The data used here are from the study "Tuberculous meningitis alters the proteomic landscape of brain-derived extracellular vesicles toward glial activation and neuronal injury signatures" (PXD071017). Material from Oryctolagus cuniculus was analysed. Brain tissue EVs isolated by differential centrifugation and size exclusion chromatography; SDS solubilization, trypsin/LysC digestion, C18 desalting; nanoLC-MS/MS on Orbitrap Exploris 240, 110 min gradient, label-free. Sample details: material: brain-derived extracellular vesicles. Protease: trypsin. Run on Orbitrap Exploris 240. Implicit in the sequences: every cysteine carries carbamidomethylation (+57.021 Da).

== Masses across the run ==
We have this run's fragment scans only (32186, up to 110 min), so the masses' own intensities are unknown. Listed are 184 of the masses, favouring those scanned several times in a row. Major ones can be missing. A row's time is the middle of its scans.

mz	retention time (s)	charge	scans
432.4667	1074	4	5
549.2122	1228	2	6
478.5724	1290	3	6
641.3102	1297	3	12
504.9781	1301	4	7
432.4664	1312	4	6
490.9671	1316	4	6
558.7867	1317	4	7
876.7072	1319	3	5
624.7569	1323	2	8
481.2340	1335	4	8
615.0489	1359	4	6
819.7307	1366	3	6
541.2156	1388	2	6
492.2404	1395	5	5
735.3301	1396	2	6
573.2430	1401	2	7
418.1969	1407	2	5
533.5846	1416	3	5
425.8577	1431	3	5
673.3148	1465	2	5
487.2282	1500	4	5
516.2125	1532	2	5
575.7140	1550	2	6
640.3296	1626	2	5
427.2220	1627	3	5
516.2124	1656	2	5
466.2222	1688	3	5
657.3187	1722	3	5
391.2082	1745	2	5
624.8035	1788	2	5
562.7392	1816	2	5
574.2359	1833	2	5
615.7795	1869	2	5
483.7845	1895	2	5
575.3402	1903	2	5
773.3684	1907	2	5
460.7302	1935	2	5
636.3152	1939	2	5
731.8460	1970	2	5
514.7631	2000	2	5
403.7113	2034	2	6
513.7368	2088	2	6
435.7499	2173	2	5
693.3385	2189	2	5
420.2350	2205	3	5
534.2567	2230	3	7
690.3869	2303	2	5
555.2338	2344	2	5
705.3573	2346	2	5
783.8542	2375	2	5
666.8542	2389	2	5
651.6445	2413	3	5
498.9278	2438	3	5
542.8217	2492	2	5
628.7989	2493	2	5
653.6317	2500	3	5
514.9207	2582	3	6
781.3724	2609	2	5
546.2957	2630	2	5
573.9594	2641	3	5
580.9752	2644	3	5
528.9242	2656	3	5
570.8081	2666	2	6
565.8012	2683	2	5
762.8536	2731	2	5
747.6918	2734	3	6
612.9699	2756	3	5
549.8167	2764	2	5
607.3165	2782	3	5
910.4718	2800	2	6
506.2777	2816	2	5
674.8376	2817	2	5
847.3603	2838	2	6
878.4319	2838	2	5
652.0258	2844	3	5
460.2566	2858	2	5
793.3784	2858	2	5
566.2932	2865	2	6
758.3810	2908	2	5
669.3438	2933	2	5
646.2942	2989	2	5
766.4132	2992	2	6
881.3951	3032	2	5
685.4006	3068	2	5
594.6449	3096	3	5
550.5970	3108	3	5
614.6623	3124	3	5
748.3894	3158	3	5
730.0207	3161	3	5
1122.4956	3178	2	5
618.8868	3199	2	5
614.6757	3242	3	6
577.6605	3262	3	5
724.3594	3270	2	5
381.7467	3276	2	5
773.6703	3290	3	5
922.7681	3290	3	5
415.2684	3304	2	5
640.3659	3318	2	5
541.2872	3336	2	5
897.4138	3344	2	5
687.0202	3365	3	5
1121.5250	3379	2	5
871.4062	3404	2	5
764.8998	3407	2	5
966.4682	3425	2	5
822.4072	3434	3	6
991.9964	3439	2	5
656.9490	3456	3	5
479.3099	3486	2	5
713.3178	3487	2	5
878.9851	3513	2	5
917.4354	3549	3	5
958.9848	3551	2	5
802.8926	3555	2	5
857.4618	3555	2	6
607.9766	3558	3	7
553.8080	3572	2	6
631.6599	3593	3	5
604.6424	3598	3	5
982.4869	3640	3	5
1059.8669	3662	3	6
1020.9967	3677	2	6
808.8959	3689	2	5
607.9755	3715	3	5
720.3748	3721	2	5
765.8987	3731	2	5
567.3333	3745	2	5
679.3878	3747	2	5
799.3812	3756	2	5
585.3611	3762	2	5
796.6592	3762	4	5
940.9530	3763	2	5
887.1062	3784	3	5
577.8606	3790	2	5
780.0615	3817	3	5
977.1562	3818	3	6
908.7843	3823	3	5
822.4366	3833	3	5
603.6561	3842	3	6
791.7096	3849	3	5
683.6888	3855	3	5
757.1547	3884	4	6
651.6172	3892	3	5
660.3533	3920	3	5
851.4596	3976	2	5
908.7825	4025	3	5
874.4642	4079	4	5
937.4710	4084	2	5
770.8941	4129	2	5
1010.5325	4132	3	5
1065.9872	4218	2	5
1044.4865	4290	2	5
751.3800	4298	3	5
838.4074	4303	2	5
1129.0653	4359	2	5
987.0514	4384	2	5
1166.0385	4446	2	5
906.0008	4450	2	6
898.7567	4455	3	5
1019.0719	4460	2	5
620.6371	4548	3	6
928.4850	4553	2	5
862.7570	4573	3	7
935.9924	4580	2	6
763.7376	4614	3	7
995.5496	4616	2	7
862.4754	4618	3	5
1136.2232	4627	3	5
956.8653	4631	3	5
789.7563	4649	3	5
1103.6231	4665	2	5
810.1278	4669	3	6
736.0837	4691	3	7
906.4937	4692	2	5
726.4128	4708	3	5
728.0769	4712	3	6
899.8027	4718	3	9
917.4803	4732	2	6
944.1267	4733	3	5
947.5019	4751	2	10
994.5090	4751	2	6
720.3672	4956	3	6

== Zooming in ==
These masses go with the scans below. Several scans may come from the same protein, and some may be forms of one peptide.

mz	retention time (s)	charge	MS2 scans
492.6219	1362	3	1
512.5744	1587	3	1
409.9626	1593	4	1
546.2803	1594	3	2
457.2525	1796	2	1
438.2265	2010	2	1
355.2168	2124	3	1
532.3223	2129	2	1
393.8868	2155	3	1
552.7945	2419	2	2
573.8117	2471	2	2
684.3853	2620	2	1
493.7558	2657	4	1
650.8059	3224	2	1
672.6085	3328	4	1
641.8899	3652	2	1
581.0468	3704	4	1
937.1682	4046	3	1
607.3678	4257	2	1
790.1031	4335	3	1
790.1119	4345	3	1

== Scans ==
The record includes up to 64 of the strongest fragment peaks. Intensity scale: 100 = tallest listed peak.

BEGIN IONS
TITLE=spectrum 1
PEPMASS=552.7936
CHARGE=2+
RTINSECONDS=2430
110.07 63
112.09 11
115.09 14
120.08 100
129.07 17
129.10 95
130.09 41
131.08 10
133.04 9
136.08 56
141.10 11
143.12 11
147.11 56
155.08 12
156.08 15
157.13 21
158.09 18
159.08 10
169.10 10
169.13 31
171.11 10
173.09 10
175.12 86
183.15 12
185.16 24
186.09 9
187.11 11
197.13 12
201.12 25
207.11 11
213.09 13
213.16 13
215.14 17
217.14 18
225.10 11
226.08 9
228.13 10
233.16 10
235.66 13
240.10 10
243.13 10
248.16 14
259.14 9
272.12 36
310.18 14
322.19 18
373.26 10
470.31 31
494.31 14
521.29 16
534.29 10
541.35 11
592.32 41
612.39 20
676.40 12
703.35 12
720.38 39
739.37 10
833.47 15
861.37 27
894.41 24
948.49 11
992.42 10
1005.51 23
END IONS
Assignments: y1 +R at 175.12 | y4 +FQA at 521.29 | y5 +A at 592.32 | y6 +Q at 720.38 | y7 +L at 833.47 | y8 +D at 948.49 | y9 +G at 1005.51 | b3 +VGD at 272.12 | y1-NH3 at 158.09 | y6-NH3 at 703.35 | a2 at 129.10 | imm R-NH3 at 112.09 | imm F at 120.08
ID: VGDLQAFQAR - 0.99
Protein: Amino acid transporter heavy chain SLC3A2 (SLC3A2, Q7YQK3)

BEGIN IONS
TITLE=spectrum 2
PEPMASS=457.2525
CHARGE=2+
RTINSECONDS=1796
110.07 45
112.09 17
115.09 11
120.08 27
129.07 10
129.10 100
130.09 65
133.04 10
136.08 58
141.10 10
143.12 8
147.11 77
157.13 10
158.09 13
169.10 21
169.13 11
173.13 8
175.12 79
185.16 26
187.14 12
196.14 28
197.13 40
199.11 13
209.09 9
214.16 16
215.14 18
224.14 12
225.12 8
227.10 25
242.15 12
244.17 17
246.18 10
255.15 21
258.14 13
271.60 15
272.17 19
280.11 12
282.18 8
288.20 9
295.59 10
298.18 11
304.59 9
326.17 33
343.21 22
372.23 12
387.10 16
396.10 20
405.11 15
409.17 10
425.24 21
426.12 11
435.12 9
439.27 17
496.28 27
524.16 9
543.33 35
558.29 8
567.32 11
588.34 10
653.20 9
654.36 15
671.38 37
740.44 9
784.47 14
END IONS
Assignments: y1 +K at 147.11 | y4 +PAG at 372.23 | y6 +GE at 558.29 | y7 +I at 671.38 | y8 +L at 784.47 | y1-H2O at 129.10 | y1-NH3 at 130.09 | y3-NH3 at 258.14 | y7-NH3 at 654.36 | b2-H2O at 225.12 | a2 at 215.14
ID: ELIGEPAGK - 0.99
Protein: Argininosuccinate lyase (ASL, A0A5F9CMY9)

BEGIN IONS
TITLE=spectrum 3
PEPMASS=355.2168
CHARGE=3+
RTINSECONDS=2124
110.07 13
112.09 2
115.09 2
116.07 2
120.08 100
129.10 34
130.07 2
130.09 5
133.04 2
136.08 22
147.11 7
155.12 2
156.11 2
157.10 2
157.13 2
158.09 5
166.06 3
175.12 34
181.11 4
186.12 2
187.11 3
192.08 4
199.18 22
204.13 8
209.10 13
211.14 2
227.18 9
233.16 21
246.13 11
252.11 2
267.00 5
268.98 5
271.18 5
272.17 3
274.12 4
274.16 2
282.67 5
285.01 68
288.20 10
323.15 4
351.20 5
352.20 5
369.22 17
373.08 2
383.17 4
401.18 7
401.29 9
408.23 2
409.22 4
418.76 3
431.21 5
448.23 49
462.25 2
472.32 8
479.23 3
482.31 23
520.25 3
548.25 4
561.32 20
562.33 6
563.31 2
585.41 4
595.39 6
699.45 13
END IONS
Assignments: y1 +R at 175.12 | y2 +L at 288.20 | y3 +L at 401.29 | y4 +A at 472.32 | y5 +I at 585.41 | y6 +N at 699.45 | y7++ +H at 418.76 | b2 +GV at 157.10 | b5 +AHN at 479.23 | y1-NH3 at 158.09 | y2-NH3 at 271.18 | a2 at 129.10 | internal-AHN at 323.15 | imm H at 110.07 | imm R-NH3 at 112.09
ID: GVAHNIALLR - 0.99
Protein: Propionyl-CoA carboxylase subunit alpha (PCCA, A0A5F9DGI6)

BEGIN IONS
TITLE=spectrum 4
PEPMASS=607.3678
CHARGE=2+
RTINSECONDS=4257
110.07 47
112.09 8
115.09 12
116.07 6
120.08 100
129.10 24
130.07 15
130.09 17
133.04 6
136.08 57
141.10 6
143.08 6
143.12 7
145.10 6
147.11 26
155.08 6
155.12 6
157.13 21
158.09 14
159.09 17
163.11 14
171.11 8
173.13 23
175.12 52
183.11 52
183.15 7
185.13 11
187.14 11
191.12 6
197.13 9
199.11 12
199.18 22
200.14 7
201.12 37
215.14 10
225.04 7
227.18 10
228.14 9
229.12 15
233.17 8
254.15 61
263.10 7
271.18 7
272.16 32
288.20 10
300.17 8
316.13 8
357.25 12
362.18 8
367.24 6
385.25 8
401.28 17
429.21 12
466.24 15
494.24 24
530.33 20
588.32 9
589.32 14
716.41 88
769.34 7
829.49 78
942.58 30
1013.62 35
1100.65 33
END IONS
Assignments: y1 +R at 175.12 | y2 +I at 288.20 | y3 +L at 401.28 | y4 +E at 530.33 | y5 +W at 716.41 | y6 +L at 829.49 | y7 +L at 942.58 | y8 +A at 1013.62 | y9 +S at 1100.65 | b2 +LS at 201.12 | b3 +A at 272.16 | b4 +L at 385.25 | y1-NH3 at 158.09 | y2-NH3 at 271.18 | b2-H2O at 183.11 | b3-H2O at 254.15 | b4-H2O at 367.24 | a2 at 173.13 | a4 at 357.25 | internal-AL-CO at 157.13 | internal-AL at 185.13 | internal-LL-CO at 199.18 | internal-LL at 227.18 | internal-LW at 300.17 | internal-WE at 316.13 | internal-LWE at 429.21 | imm R-NH3 at 112.09 | imm W at 159.09
ID: LSALLWELIR - 0.99
Protein: Argininosuccinate lyase (ASL, A0A5F9CMY9)

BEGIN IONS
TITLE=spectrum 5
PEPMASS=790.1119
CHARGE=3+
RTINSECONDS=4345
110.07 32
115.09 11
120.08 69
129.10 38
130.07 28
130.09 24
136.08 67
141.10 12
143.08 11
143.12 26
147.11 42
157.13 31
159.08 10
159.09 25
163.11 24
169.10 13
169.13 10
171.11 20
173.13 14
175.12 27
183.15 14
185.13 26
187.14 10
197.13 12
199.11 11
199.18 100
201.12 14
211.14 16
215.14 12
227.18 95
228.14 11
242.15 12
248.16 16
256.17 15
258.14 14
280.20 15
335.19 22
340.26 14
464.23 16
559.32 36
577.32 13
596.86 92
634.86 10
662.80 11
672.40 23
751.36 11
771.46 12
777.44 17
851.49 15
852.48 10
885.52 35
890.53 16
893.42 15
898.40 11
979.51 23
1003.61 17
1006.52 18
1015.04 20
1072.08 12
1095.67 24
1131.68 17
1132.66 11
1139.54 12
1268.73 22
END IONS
Assignments: y1 +K at 147.11 | y2 +T at 248.16 | y3 +S at 335.19 | y4 +E at 464.23 | y5 +L at 577.32 | y7 +SL at 777.44 | y8 +L at 890.53 | y9 +I at 1003.61 | y10 +Q at 1131.68 | y11 +H at 1268.73 | y11++ at 634.86 | y18++ at 979.51 | y19++ +A at 1015.04 | b2 +LL at 227.18 | b3 +I at 340.26 | y1-H2O at 129.10 | y1-NH3 at 130.09 | y3-H2O++ at 159.09 | y5-H2O at 559.32 | y6-H2O at 672.40 | y19-NH3++ at 1006.52 | a2 at 199.18 | internal-IA-CO at 157.13 | internal-GT at 159.08 | internal-LS-CO at 173.13 | internal-IA at 185.13 | internal-LS at 201.12 | internal-QI at 242.15 | imm H at 110.07
ID: LLIAGTESSDLHQILSLLESTK - 0.90
Protein: Amino acid transporter heavy chain SLC3A2 (SLC3A2, Q7YQK3)

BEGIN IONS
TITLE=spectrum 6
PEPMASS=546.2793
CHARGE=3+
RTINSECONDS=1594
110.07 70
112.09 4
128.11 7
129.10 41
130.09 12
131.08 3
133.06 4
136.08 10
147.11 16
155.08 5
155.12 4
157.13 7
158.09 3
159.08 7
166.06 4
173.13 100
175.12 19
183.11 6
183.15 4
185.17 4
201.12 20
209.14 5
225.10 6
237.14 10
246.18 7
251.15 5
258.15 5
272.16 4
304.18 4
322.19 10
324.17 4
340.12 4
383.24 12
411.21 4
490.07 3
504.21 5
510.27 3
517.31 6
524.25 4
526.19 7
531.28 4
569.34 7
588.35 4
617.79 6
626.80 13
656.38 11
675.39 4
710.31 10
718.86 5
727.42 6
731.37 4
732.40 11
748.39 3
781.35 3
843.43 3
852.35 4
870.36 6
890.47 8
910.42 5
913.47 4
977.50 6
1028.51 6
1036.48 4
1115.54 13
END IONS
Assignments: y1 +K at 147.11 | y2 +V at 246.18 | y3 +H at 383.24 | y5 +SV at 569.34 | y6 +S at 656.38 | y7 +A at 727.42 | y9 +AD at 913.47 | y10 +D at 1028.51 | y11 +S at 1115.54 | y12++ +H at 626.80 | y14++ +AI at 718.86 | b2 +TV at 201.12 | b3 +A at 272.16 | b9 at 910.42 | y1-H2O at 129.10 | y1-NH3 at 130.09 | y12-H2O++ at 617.79 | b2-H2O at 183.11 | a2 at 173.13 | internal-AS-CO at 131.08 | internal-AS at 159.08 | internal-VH-CO at 209.14 | internal-HS at 225.10 | internal-VH at 237.14 | internal-IH at 251.15 | internal-AIH at 322.19 | internal-SVH at 324.17 | imm H at 110.07
ID: TVAIHSDADASSVHVK - 0.99
Protein: Propionyl-CoA carboxylase subunit alpha (PCCA, A0A5F9DGI6)
Likely co-fragmented peptide: LSGTGSAGATIR (2+, m/z 545.80): y1 at 175.12 | b3 at 258.15 | y5 at 517.31 | y6 at 588.35 | y8 at 732.40 | y10 at 890.47 | y11 at 977.50

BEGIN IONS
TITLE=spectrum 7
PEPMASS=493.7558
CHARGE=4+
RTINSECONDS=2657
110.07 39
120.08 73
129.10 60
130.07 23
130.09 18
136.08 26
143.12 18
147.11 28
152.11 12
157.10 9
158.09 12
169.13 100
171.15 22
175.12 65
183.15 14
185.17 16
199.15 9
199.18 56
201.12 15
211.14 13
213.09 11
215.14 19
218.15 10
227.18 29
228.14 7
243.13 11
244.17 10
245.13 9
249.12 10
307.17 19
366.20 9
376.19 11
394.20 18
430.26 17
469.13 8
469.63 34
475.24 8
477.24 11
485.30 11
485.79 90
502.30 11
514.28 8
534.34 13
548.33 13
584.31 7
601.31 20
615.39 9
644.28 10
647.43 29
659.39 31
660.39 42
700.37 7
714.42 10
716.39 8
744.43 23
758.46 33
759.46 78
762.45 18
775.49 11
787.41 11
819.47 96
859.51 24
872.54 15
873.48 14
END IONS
Assignments: y1 +R at 175.12 | y4 +HTT at 514.28 | y5 +S at 601.31 | y6 +V at 700.37 | y7 +S at 787.41 | y7++ at 394.20 | b2 +LL at 227.18 | y1-NH3 at 158.09 | y4-NH3++ at 249.12 | b11-H2O++ at 584.31 | a2 at 199.18 | imm H at 110.07 | imm F at 120.08
ID: LLQEHGGVFGFSVSHTTR - 0.90
Protein: Guanylate kinase (GUK1, G1TZ26)

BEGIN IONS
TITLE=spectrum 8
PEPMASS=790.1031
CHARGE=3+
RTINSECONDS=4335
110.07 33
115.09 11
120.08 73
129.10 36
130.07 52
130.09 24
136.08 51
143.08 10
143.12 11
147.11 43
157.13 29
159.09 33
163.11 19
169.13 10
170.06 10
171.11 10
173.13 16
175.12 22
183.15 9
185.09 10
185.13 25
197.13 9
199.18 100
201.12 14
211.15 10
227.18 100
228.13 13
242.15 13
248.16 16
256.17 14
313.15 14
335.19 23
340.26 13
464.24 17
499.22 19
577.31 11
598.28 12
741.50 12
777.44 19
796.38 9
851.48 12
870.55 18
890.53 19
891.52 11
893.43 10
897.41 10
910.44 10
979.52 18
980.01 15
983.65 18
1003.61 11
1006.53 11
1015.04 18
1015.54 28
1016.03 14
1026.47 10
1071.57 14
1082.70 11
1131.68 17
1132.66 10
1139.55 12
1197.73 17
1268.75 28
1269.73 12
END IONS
Same precursor as scan 5 and at about the same time. Shared peaks include that scan's y2, y3, y4, y7, y8, y9, y10 and y18++.
Assignments: y1 +K at 147.11 | y2 +T at 248.16 | y3 +S at 335.19 | y4 +E at 464.24 | y7 +SLL at 777.44 | y8 +L at 890.53 | y9 +I at 1003.61 | y10 +Q at 1131.68 | y18++ at 979.52 | y20++ +IA at 1071.57 | b2 +LL at 227.18 | b3 +I at 340.26 | y1-H2O at 129.10 | y1-NH3 at 130.09 | y3-H2O++ at 159.09 | y19-NH3++ at 1006.53 | a2 at 199.18 | internal-IA-CO at 157.13 | internal-LS-CO at 173.13 | internal-IA at 185.13 | internal-LS at 201.12 | internal-QI at 242.15 | imm H at 110.07
ID: LLIAGTESSDLHQILSLLESTK - 0.99
Protein: Amino acid transporter heavy chain SLC3A2 (SLC3A2, Q7YQK3)

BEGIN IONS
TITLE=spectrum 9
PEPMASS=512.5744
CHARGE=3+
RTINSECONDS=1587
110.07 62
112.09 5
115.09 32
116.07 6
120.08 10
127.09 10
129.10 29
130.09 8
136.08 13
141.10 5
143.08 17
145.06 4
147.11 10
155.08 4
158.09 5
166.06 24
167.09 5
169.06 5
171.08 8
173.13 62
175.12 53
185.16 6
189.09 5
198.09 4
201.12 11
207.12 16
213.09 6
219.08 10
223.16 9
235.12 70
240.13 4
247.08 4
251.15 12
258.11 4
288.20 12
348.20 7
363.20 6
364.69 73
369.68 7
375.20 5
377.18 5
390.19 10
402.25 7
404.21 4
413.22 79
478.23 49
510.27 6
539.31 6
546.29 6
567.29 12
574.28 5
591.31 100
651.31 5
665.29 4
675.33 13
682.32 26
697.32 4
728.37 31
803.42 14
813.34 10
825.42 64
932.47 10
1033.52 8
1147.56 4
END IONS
Assignments: y1 +R at 175.12 | y2 +L at 288.20 | y4 +EE at 546.29 | y5 +E at 675.33 | y6 +K at 803.42 | y7 +E at 932.47 | y8 +T at 1033.52 | y9 +N at 1147.56 | y9++ at 574.28 | y11++ +DM at 697.32 | b2 +AA at 143.08 | b3 +D at 258.11 | y1-NH3 at 158.09 | a2 at 115.09 | imm R-NH3 at 112.09
ID: AADMNTEKEEELR - 0.99
Protein: Translation initiation factor eIF2B subunit epsilon (EIF2B5, P47823)

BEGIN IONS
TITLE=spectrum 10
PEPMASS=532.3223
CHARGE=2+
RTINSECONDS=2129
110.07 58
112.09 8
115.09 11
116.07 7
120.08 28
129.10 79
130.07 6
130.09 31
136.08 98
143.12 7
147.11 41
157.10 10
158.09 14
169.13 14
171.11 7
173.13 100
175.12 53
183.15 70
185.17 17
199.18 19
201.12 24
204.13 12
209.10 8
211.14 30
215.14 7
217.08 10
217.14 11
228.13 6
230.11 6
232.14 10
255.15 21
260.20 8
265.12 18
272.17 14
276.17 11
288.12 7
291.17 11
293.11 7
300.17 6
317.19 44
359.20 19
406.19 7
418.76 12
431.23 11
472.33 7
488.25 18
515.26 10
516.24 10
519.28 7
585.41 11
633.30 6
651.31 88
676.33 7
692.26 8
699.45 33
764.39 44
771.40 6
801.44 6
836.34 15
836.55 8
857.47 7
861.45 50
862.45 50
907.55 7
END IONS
Same neutral mass as scan 3, in a different charge state and at about the same time. Recurring here: scan 3's b2, y1, y4, y5, y6 and y7++.
Assignments: y1 +R at 175.12 | y4 +ALL at 472.33 | y5 +I at 585.41 | y6 +N at 699.45 | y7++ +H at 418.76 | y8 +A at 907.55 | b2 +GV at 157.10 | b3 +A at 228.13 | y1-NH3 at 158.09 | a2 at 129.10 | imm H at 110.07 | imm R-NH3 at 112.09
ID: GVAHNIALLR - 0.99
Protein: Propionyl-CoA carboxylase subunit alpha (PCCA, A0A5F9DGI6)
Likely co-fragmented peptide: TVPLYESPR (2+, m/z 531.28): b2 at 201.12 | y2 at 272.17 | y3 at 359.20 | y4 at 488.25 | y5 at 651.31 | y6 at 764.39 | y7 at 861.45

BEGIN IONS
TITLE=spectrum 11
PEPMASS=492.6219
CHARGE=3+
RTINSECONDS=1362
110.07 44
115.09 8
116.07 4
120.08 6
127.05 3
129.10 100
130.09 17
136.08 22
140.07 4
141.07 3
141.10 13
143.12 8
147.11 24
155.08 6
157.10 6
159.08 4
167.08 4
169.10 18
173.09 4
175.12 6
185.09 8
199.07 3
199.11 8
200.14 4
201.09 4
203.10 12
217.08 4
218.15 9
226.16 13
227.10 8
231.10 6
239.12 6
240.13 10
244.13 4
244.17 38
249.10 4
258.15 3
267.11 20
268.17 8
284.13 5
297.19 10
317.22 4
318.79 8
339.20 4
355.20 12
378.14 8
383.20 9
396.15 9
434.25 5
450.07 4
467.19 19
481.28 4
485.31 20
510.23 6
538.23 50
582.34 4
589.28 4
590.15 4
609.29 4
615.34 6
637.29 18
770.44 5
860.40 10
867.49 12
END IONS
Assignments: y1 +K at 147.11 | y2 +A at 218.15 | y3 +V at 317.22 | y5 +PA at 485.31 | y8 +AVD at 770.44 | y9 +P at 867.49 | y9++ at 434.25 | y12++ +PAK at 582.34 | b2 +KP at 226.16 | b3++ +S at 157.10 | b5 +PA at 481.28 | y1-H2O at 129.10 | y1-NH3 at 130.09 | y2-H2O at 200.14
ID: KPSPAKPAVDPAVAK - 0.99
Protein: Cytokine induced apoptosis inhibitor 1 (CIAPIN1, A0A5F9CQX6)

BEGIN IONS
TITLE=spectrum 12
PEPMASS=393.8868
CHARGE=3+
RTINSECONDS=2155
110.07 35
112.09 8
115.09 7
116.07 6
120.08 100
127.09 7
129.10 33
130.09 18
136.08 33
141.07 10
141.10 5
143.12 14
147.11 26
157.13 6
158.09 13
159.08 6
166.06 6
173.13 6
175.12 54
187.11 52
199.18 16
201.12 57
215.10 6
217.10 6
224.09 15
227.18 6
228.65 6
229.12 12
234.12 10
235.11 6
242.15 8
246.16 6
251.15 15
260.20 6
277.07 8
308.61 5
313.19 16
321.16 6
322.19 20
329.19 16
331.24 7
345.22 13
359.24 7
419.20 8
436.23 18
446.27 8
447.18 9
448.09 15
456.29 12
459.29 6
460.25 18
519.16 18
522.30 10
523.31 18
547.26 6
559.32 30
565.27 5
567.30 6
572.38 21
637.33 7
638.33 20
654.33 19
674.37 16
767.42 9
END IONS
Assignments: y1 +R at 175.12 | y3 +PG at 329.19 | y5 +TH at 567.30 | y6 +S at 654.33 | y7 +L at 767.42 | y1-NH3 at 158.09 | a2 at 159.08 | imm H at 110.07 | imm R-NH3 at 112.09
ID: ADLLLSTHPGR - 0.99
Protein: Amino acid transporter heavy chain SLC3A2 (SLC3A2, Q7YQK3)

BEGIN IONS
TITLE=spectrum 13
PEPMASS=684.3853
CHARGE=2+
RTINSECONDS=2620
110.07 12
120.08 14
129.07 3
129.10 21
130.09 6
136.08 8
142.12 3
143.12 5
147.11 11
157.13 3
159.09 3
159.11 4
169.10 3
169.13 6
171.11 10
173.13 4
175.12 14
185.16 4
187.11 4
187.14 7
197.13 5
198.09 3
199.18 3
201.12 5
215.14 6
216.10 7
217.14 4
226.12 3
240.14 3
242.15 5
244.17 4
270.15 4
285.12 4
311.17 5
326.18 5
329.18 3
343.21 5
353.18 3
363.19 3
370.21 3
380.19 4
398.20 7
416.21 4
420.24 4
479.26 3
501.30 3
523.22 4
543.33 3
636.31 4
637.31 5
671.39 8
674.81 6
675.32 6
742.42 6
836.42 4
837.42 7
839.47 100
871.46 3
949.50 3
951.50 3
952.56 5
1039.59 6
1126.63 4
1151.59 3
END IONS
Assignments: y1 +R at 175.12 | y3 +PA at 343.21 | y5 +SL at 543.33 | y7 +GA at 671.39 | y8 +A at 742.42 | y9 +P at 839.47 | y9++ at 420.24 | y10 +L at 952.56 | y11 +S at 1039.59 | y12 +S at 1126.63 | b2 +LG at 171.11 | b3 +A at 242.15 | b4 +S at 329.18 | b5 +S at 416.21 | y3-NH3 at 326.18 | b4-H2O at 311.17 | b5-H2O at 398.20 | a2 at 143.12 | internal-GA at 129.07 | internal-PA at 169.10 | internal-SL-CO at 173.13 | internal-GAS-H2O at 198.09 | internal-SL at 201.12 | internal-GAS at 216.10 | internal-PAG at 226.12
ID: LGASSLPAGASLPAR - 0.99
Protein: Amino acid transporter heavy chain SLC3A2 (SLC3A2, Q7YQK3)
Likely co-fragmented peptide: ITNSLTVLCSEK (2+, m/z 682.86): y1 at 147.11 | b2 at 215.14 | y3 at 363.19 | y4 at 523.22 | y5 at 636.31 | y7 at 836.42

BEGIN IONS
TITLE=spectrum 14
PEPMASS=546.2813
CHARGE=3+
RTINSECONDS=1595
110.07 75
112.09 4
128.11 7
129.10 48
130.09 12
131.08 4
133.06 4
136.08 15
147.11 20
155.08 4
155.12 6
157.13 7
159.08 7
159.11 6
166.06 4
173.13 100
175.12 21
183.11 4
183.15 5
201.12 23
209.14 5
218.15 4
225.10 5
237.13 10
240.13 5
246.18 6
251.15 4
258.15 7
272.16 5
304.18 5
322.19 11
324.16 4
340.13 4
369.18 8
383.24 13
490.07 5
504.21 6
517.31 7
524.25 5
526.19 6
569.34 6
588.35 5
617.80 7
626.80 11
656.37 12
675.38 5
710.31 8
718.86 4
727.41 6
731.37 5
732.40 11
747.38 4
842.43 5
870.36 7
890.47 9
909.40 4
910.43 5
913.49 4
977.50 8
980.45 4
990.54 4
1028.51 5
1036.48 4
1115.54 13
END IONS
The same precursor as scan 6 and at about the same time. Recurring here: scan 6's y3, y5, y6, y7, y10, y11, y12++ and y14++.
Assignments: y1 +K at 147.11 | y2 +V at 246.18 | y3 +H at 383.24 | y5 +SV at 569.34 | y6 +S at 656.37 | y7 +A at 727.41 | y8 +D at 842.43 | y9 +A at 913.49 | y10 +D at 1028.51 | y11 +S at 1115.54 | y12++ +H at 626.80 | y14++ +AI at 718.86 | b2 +TV at 201.12 | b3 +A at 272.16 | b9 at 910.43 | y1-H2O at 129.10 | y1-NH3 at 130.09 | y12-H2O++ at 617.80 | b2-H2O at 183.11 | a2 at 173.13 | internal-AS-CO at 131.08 | internal-AS at 159.08 | internal-VH-CO at 209.14 | internal-HS at 225.10 | internal-VH at 237.13 | internal-IH at 251.15 | internal-AIH at 322.19 | internal-HSD at 340.13 | imm H at 110.07
ID: TVAIHSDADASSVHVK - 0.99
Protein: Propionyl-CoA carboxylase subunit alpha (PCCA, A0A5F9DGI6)
Likely co-fragmented peptide: LSGTGSAGATIR (2+, m/z 545.80): y1 at 175.12 | b3 at 258.15 | y5 at 517.31 | y6 at 588.35 | y7 at 675.38 | y8 at 732.40 | y10 at 890.47 | y11 at 977.50

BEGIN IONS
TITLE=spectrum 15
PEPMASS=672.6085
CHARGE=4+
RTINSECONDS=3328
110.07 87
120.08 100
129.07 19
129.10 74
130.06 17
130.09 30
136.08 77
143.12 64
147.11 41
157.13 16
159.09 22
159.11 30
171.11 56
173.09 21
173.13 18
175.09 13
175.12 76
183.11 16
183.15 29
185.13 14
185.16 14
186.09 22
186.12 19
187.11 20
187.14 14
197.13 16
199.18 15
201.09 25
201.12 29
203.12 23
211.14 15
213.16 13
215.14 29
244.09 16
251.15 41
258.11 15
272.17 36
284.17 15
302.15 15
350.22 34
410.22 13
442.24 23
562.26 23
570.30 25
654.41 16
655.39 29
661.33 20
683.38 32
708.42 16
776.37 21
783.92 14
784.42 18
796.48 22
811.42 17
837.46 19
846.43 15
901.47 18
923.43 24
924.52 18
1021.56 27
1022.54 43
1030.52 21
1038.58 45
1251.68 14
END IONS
Assignments: y1 +K at 147.11 | y4 +SAH at 442.24 | y5 +Q at 570.30 | y6 +L at 683.38 | y7 +L at 796.48 | y8 +Q at 924.52 | y9 +N at 1038.58 | y11 +NV at 1251.68 | y14++ +SVE at 783.92 | b2 +LH at 251.15 | b3 +V at 350.22 | b8 at 837.46 | b10 +GQ at 1022.54 | y1-H2O at 129.10 | y1-NH3 at 130.09 | y9-NH3 at 1021.56 | b8-H2O++ at 410.22 | imm H at 110.07 | y14++ 13C at 784.42
ID: LHVLTGSEGQVSVENVNQLLQSAHK - 0.99
Protein: Cytokine induced apoptosis inhibitor 1 (CIAPIN1, A0A5F9CQX6)

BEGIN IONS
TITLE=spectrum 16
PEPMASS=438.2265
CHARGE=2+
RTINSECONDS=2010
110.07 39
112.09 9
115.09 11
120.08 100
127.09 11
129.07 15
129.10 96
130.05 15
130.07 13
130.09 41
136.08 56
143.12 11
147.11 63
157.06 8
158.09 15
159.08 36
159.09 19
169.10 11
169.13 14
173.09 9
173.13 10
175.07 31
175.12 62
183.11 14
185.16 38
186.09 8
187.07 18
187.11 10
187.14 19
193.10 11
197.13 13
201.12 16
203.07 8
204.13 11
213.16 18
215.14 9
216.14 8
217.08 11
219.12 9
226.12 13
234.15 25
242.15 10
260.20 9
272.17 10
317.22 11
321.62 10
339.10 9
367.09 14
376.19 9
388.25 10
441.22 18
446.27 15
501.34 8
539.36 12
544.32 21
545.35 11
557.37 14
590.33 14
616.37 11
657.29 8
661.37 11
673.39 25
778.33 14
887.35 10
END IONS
Assignments: y1 +K at 147.11 | y2 +L at 260.20 | y3 +G at 317.22 | y4 +A at 388.25 | y5 +L at 501.34 | y6 +D at 616.37 | y7 +G at 673.39 | b2 +DS at 203.07 | y1-H2O at 129.10 | y1-NH3 at 130.09 | a2 at 175.07
ID: DSGDLAGLK - 0.99
Protein: Amino acid transporter heavy chain SLC3A2 (SLC3A2, Q7YQK3)

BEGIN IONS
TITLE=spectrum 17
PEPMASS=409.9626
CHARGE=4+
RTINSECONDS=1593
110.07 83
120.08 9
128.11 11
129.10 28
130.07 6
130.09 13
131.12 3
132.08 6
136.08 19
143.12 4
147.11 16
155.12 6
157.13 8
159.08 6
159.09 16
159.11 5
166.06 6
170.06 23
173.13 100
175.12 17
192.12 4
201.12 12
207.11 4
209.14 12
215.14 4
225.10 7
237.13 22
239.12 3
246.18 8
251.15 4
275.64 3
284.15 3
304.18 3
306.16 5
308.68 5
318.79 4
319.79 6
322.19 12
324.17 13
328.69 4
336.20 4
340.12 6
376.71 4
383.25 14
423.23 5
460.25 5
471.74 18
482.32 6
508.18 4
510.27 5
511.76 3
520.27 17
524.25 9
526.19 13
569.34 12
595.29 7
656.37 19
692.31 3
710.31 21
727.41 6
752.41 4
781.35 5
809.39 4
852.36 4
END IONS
The same neutral mass as scan 14, in a different charge state and at about the same time. The peaks in common include scan 14's b2, y1, y2, y3, y5, y6 and y7.
Assignments: y1 +K at 147.11 | y2 +V at 246.18 | y3 +H at 383.25 | y3++ at 192.12 | y5 +SV at 569.34 | y6 +S at 656.37 | y6++ at 328.69 | y7 +A at 727.41 | b2 +TV at 201.12 | y1-H2O at 129.10 | y1-NH3 at 130.09 | a2 at 173.13 | internal-AS at 159.08 | internal-VH-CO at 209.14 | internal-HS at 225.10 | internal-VH at 237.13 | internal-IH at 251.15 | internal-SVH-H2O at 306.16 | internal-AIH at 322.19 | internal-SVH at 324.17 | internal-VHV at 336.20 | internal-HSD at 340.12 | internal-SVHV at 423.23 | imm H at 110.07
ID: TVAIHSDADASSVHVK - 0.99
Protein: Propionyl-CoA carboxylase subunit alpha (PCCA, A0A5F9DGI6)

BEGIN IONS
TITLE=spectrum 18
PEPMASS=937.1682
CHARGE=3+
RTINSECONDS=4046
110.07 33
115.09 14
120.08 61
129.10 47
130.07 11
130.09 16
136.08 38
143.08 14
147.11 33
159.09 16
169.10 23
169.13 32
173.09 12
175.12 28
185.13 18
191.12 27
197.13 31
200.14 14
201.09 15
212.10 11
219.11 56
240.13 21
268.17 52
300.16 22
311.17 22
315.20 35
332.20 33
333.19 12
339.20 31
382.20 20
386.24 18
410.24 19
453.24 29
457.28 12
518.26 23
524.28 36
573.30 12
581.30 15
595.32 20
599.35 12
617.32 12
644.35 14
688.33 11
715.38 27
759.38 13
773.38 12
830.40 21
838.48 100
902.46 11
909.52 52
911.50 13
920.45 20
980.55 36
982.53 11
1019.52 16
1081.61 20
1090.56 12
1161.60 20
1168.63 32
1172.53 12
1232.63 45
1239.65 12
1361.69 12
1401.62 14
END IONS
Assignments: y1 +K at 147.11 | y3 +PA at 315.20 | y4 +A at 386.24 | y5 +A at 457.28 | y7 +AA at 599.35 | y10 +PAA at 838.48 | y11 +A at 909.52 | y12 +A at 980.55 | y14 +ST at 1168.63 | b2 +AF at 219.11 | b3 +L at 332.20 | b5 +AD at 518.26 | b8 +PSA at 773.38 | b9 +F at 920.45 | b10 +V at 1019.52 | b11 +A at 1090.56 | b12 +A at 1161.60 | b13 +A at 1232.63 | y1-H2O at 129.10 | y1-NH3 at 130.09 | y2-H2O at 200.14 | a2 at 191.12 | internal-AA-CO at 115.09 | internal-AA at 143.08 | internal-AP at 169.10 | internal-PV-CO at 169.13 | internal-TA at 173.09 | internal-LA at 185.13 | internal-PV at 197.13 | internal-AAP at 240.13 | internal-APV at 268.17 | internal-LAD at 300.16 | internal-AAAP at 311.17 | internal-AAPV at 339.20 | internal-PVAAA at 410.24 | internal-PAAAAA at 453.24 | internal-PSAFVA at 573.30 | imm F at 120.08
ID: AFLADPSAFVAAAPVAAASTAAPAAAAAAPAK - 0.99
Protein: Large ribosomal subunit protein uL10 (RPLP0, G1SPK4)

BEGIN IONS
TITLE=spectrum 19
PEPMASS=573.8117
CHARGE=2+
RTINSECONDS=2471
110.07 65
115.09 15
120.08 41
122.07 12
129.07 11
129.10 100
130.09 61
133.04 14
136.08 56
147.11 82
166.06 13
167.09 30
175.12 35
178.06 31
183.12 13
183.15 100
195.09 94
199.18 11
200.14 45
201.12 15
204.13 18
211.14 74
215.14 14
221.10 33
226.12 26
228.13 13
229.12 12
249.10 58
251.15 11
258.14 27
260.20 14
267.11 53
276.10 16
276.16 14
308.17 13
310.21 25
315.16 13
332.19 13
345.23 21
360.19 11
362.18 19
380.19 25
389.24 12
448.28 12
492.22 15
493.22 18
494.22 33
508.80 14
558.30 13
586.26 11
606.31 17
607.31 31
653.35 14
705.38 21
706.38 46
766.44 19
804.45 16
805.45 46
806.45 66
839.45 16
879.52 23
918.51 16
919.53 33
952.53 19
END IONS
Assignments: y1 +K at 147.11 | y2 +L at 260.20 | y4 +ST at 448.28 | y7 +DYL at 839.45 | y8 +L at 952.53 | b2 +GH at 195.09 | b3 +L at 308.17 | b5 +DY at 586.26 | y1-H2O at 129.10 | y1-NH3 at 130.09 | a2 at 167.09 | imm H at 110.07 | imm Y at 136.08
ID: GHLDYLSTLK - 0.95
Protein: Amino acid transporter heavy chain SLC3A2 (SLC3A2, Q7YQK3)

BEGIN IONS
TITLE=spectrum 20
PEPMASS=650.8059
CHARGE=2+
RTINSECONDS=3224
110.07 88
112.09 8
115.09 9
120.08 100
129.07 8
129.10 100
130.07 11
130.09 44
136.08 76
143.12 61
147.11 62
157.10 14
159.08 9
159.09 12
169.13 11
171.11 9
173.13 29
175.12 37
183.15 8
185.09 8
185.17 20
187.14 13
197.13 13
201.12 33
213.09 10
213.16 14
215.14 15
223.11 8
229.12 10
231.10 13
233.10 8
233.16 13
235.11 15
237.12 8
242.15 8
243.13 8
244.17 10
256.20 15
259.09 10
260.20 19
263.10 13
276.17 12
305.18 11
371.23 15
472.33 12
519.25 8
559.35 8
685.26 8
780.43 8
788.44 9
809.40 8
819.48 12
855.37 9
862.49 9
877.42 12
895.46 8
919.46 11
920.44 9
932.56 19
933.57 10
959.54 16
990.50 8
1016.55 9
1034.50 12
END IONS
Assignments: y1 +K at 147.11 | y3 +SA at 305.18 | y7 at 780.43 | y8 +D at 895.46 | b2 +EE at 259.09 | y1-H2O at 129.10 | y1-NH3 at 130.09 | y2-NH3 at 201.12 | a2 at 231.10 | imm F at 120.08
ID: EEFDSFLQSAK - 0.99
Protein: Amino acid transporter heavy chain SLC3A2 (SLC3A2, Q7YQK3)

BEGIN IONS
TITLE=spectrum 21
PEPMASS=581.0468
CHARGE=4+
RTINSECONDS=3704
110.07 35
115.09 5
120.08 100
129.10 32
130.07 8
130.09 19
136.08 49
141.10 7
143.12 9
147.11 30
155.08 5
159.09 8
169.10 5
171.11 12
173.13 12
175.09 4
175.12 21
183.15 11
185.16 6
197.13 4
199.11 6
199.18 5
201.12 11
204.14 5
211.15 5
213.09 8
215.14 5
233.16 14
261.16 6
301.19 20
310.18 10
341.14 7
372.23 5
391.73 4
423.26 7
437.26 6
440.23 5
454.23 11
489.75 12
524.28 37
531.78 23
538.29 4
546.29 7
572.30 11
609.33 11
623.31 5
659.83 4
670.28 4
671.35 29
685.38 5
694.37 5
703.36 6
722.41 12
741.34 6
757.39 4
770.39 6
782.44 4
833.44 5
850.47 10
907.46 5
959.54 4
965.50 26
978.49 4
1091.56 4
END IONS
Assignments: y1 +R at 175.12 | y3 +YV at 437.26 | y4 +S at 524.28 | y5 +F at 671.35 | y10++ at 572.30 | b2 +SL at 201.12 | b6 at 623.31 | b7 +F at 770.39 | b8 +H at 907.46 | b8++ at 454.23 | b9 +A at 978.49 | b9++ at 489.75 | b10 +L at 1091.56 | b10++ at 546.29 | b13-H2O++ at 659.83 | b14-H2O++ at 703.36 | a2 at 173.13 | imm H at 110.07 | imm F at 120.08 | imm Y at 136.08
ID: SLLHGDFHALSTGSNLFSYVR - 0.99
Protein: Amino acid transporter heavy chain SLC3A2 (SLC3A2, Q7YQK3)
Likely co-fragmented peptide: LFLFHTSLPIAEAPGK (3+, m/z 580.99): y1 at 147.11 | y2 at 204.14 | b2 at 261.16 | y3 at 301.19 | y4 at 372.23 | y8 at 782.44 | b8 at 959.54

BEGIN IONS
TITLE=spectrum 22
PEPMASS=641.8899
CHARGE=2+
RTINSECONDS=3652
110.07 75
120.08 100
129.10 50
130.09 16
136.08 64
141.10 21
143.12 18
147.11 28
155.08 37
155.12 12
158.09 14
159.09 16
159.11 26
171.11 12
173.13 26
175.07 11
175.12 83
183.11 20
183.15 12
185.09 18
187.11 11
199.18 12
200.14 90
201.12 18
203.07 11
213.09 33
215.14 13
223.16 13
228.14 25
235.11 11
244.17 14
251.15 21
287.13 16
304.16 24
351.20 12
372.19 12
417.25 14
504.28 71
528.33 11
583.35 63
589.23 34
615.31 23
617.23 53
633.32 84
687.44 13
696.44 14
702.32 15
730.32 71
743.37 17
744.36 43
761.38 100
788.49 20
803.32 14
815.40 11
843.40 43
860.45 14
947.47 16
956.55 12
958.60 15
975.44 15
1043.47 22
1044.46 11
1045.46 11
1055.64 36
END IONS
Assignments: y1 +K at 147.11 | y6 at 687.44 | y7 +T at 788.49 | y9 +GI at 958.60 | y10 +P at 1055.64 | y10++ at 528.33 | b2 +NI at 228.14 | y1-H2O at 129.10 | y1-NH3 at 130.09 | a2 at 200.14
ID: NIPGITLLNVTK - 0.90
Protein: Large ribosomal subunit protein uL4 (RPL4, G1SVW5)

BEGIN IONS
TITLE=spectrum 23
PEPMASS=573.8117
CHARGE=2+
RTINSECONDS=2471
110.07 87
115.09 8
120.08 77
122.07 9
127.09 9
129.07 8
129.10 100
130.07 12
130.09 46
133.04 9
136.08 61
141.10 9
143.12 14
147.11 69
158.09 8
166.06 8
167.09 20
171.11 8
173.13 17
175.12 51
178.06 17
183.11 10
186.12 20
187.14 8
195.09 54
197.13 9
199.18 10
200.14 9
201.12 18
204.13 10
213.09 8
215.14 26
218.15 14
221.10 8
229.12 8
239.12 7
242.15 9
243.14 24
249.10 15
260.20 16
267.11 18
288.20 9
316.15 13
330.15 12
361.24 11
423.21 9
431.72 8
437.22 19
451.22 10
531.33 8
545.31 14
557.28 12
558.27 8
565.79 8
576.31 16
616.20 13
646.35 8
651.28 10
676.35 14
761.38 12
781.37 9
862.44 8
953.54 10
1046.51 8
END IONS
The same precursor as scan 19 and at about the same time. Shared peaks include scan 19's b2, y1 and y2.
Assignments: y1 +K at 147.11 | y2 +L at 260.20 | y3 +T at 361.24 | y9++ at 545.31 | b2 +GH at 195.09 | b4 +LD at 423.21 | y1-H2O at 129.10 | y1-NH3 at 130.09 | a2 at 167.09 | imm H at 110.07 | imm Y at 136.08
ID: GHLDYLSTLK - 0.99
Protein: Amino acid transporter heavy chain SLC3A2 (SLC3A2, Q7YQK3)

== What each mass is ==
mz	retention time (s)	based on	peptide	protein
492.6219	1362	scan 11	KPSPAKPAVDPAVAK	CIAPIN1
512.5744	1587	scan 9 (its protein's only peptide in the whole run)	AADMNTEKEEELR	EIF2B5 (rests on one peptide)
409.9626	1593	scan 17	TVAIHSDADASSVHVK	PCCA
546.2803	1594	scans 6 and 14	TVAIHSDADASSVHVK	PCCA
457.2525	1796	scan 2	ELIGEPAGK	ASL
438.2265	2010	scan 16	DSGDLAGLK	SLC3A2
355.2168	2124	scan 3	GVAHNIALLR	PCCA
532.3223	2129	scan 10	GVAHNIALLR	PCCA
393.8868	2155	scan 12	ADLLLSTHPGR	SLC3A2
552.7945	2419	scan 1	VGDLQAFQAR	SLC3A2
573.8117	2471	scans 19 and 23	GHLDYLSTLK	SLC3A2
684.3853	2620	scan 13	LGASSLPAGASLPAR	SLC3A2
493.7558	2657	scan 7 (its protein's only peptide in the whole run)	LLQEHGGVFGFSVSHTTR	GUK1 (rests on one peptide)
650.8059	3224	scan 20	EEFDSFLQSAK	SLC3A2
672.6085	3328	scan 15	LHVLTGSEGQVSVENVNQLLQSAHK	CIAPIN1
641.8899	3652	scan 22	NIPGITLLNVTK	RPL4
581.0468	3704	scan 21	SLLHGDFHALSTGSNLFSYVR	SLC3A2
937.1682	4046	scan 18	AFLADPSAFVAAAPVAAASTAAPAAAAAAPAK	RPLP0
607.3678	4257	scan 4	LSALLWELIR	ASL
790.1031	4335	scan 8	LLIAGTESSDLHQILSLLESTK	SLC3A2
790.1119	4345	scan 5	LLIAGTESSDLHQILSLLESTK	SLC3A2

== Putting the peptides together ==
- Scans 1, 5, 8, 12, 13, 16, 19, 20, 21 and 23: 8 peptides of Amino acid transporter heavy chain SLC3A2 (SLC3A2, Q7YQK3). These scans cover residues 127-155, 188-198, 276-297, 434-454 and 477-502 of its 529 residues.
- Scans 2 and 4: 2 peptides of Argininosuccinate lyase (ASL, A0A5F9CMY9). These scans cover residues 265-273 and 299-308 of its 697 residues.
- Scans 3, 6, 10, 14 and 17: 2 peptides of Propionyl-CoA carboxylase subunit alpha (PCCA, A0A5F9DGI6). These scans cover residues 89-104 and 477-486 of its 681 residues.
- Scans 11 and 15: 2 peptides of Cytokine induced apoptosis inhibitor 1 (CIAPIN1, A0A5F9CQX6). These scans cover residues 55-79 and 204-218 of its 424 residues.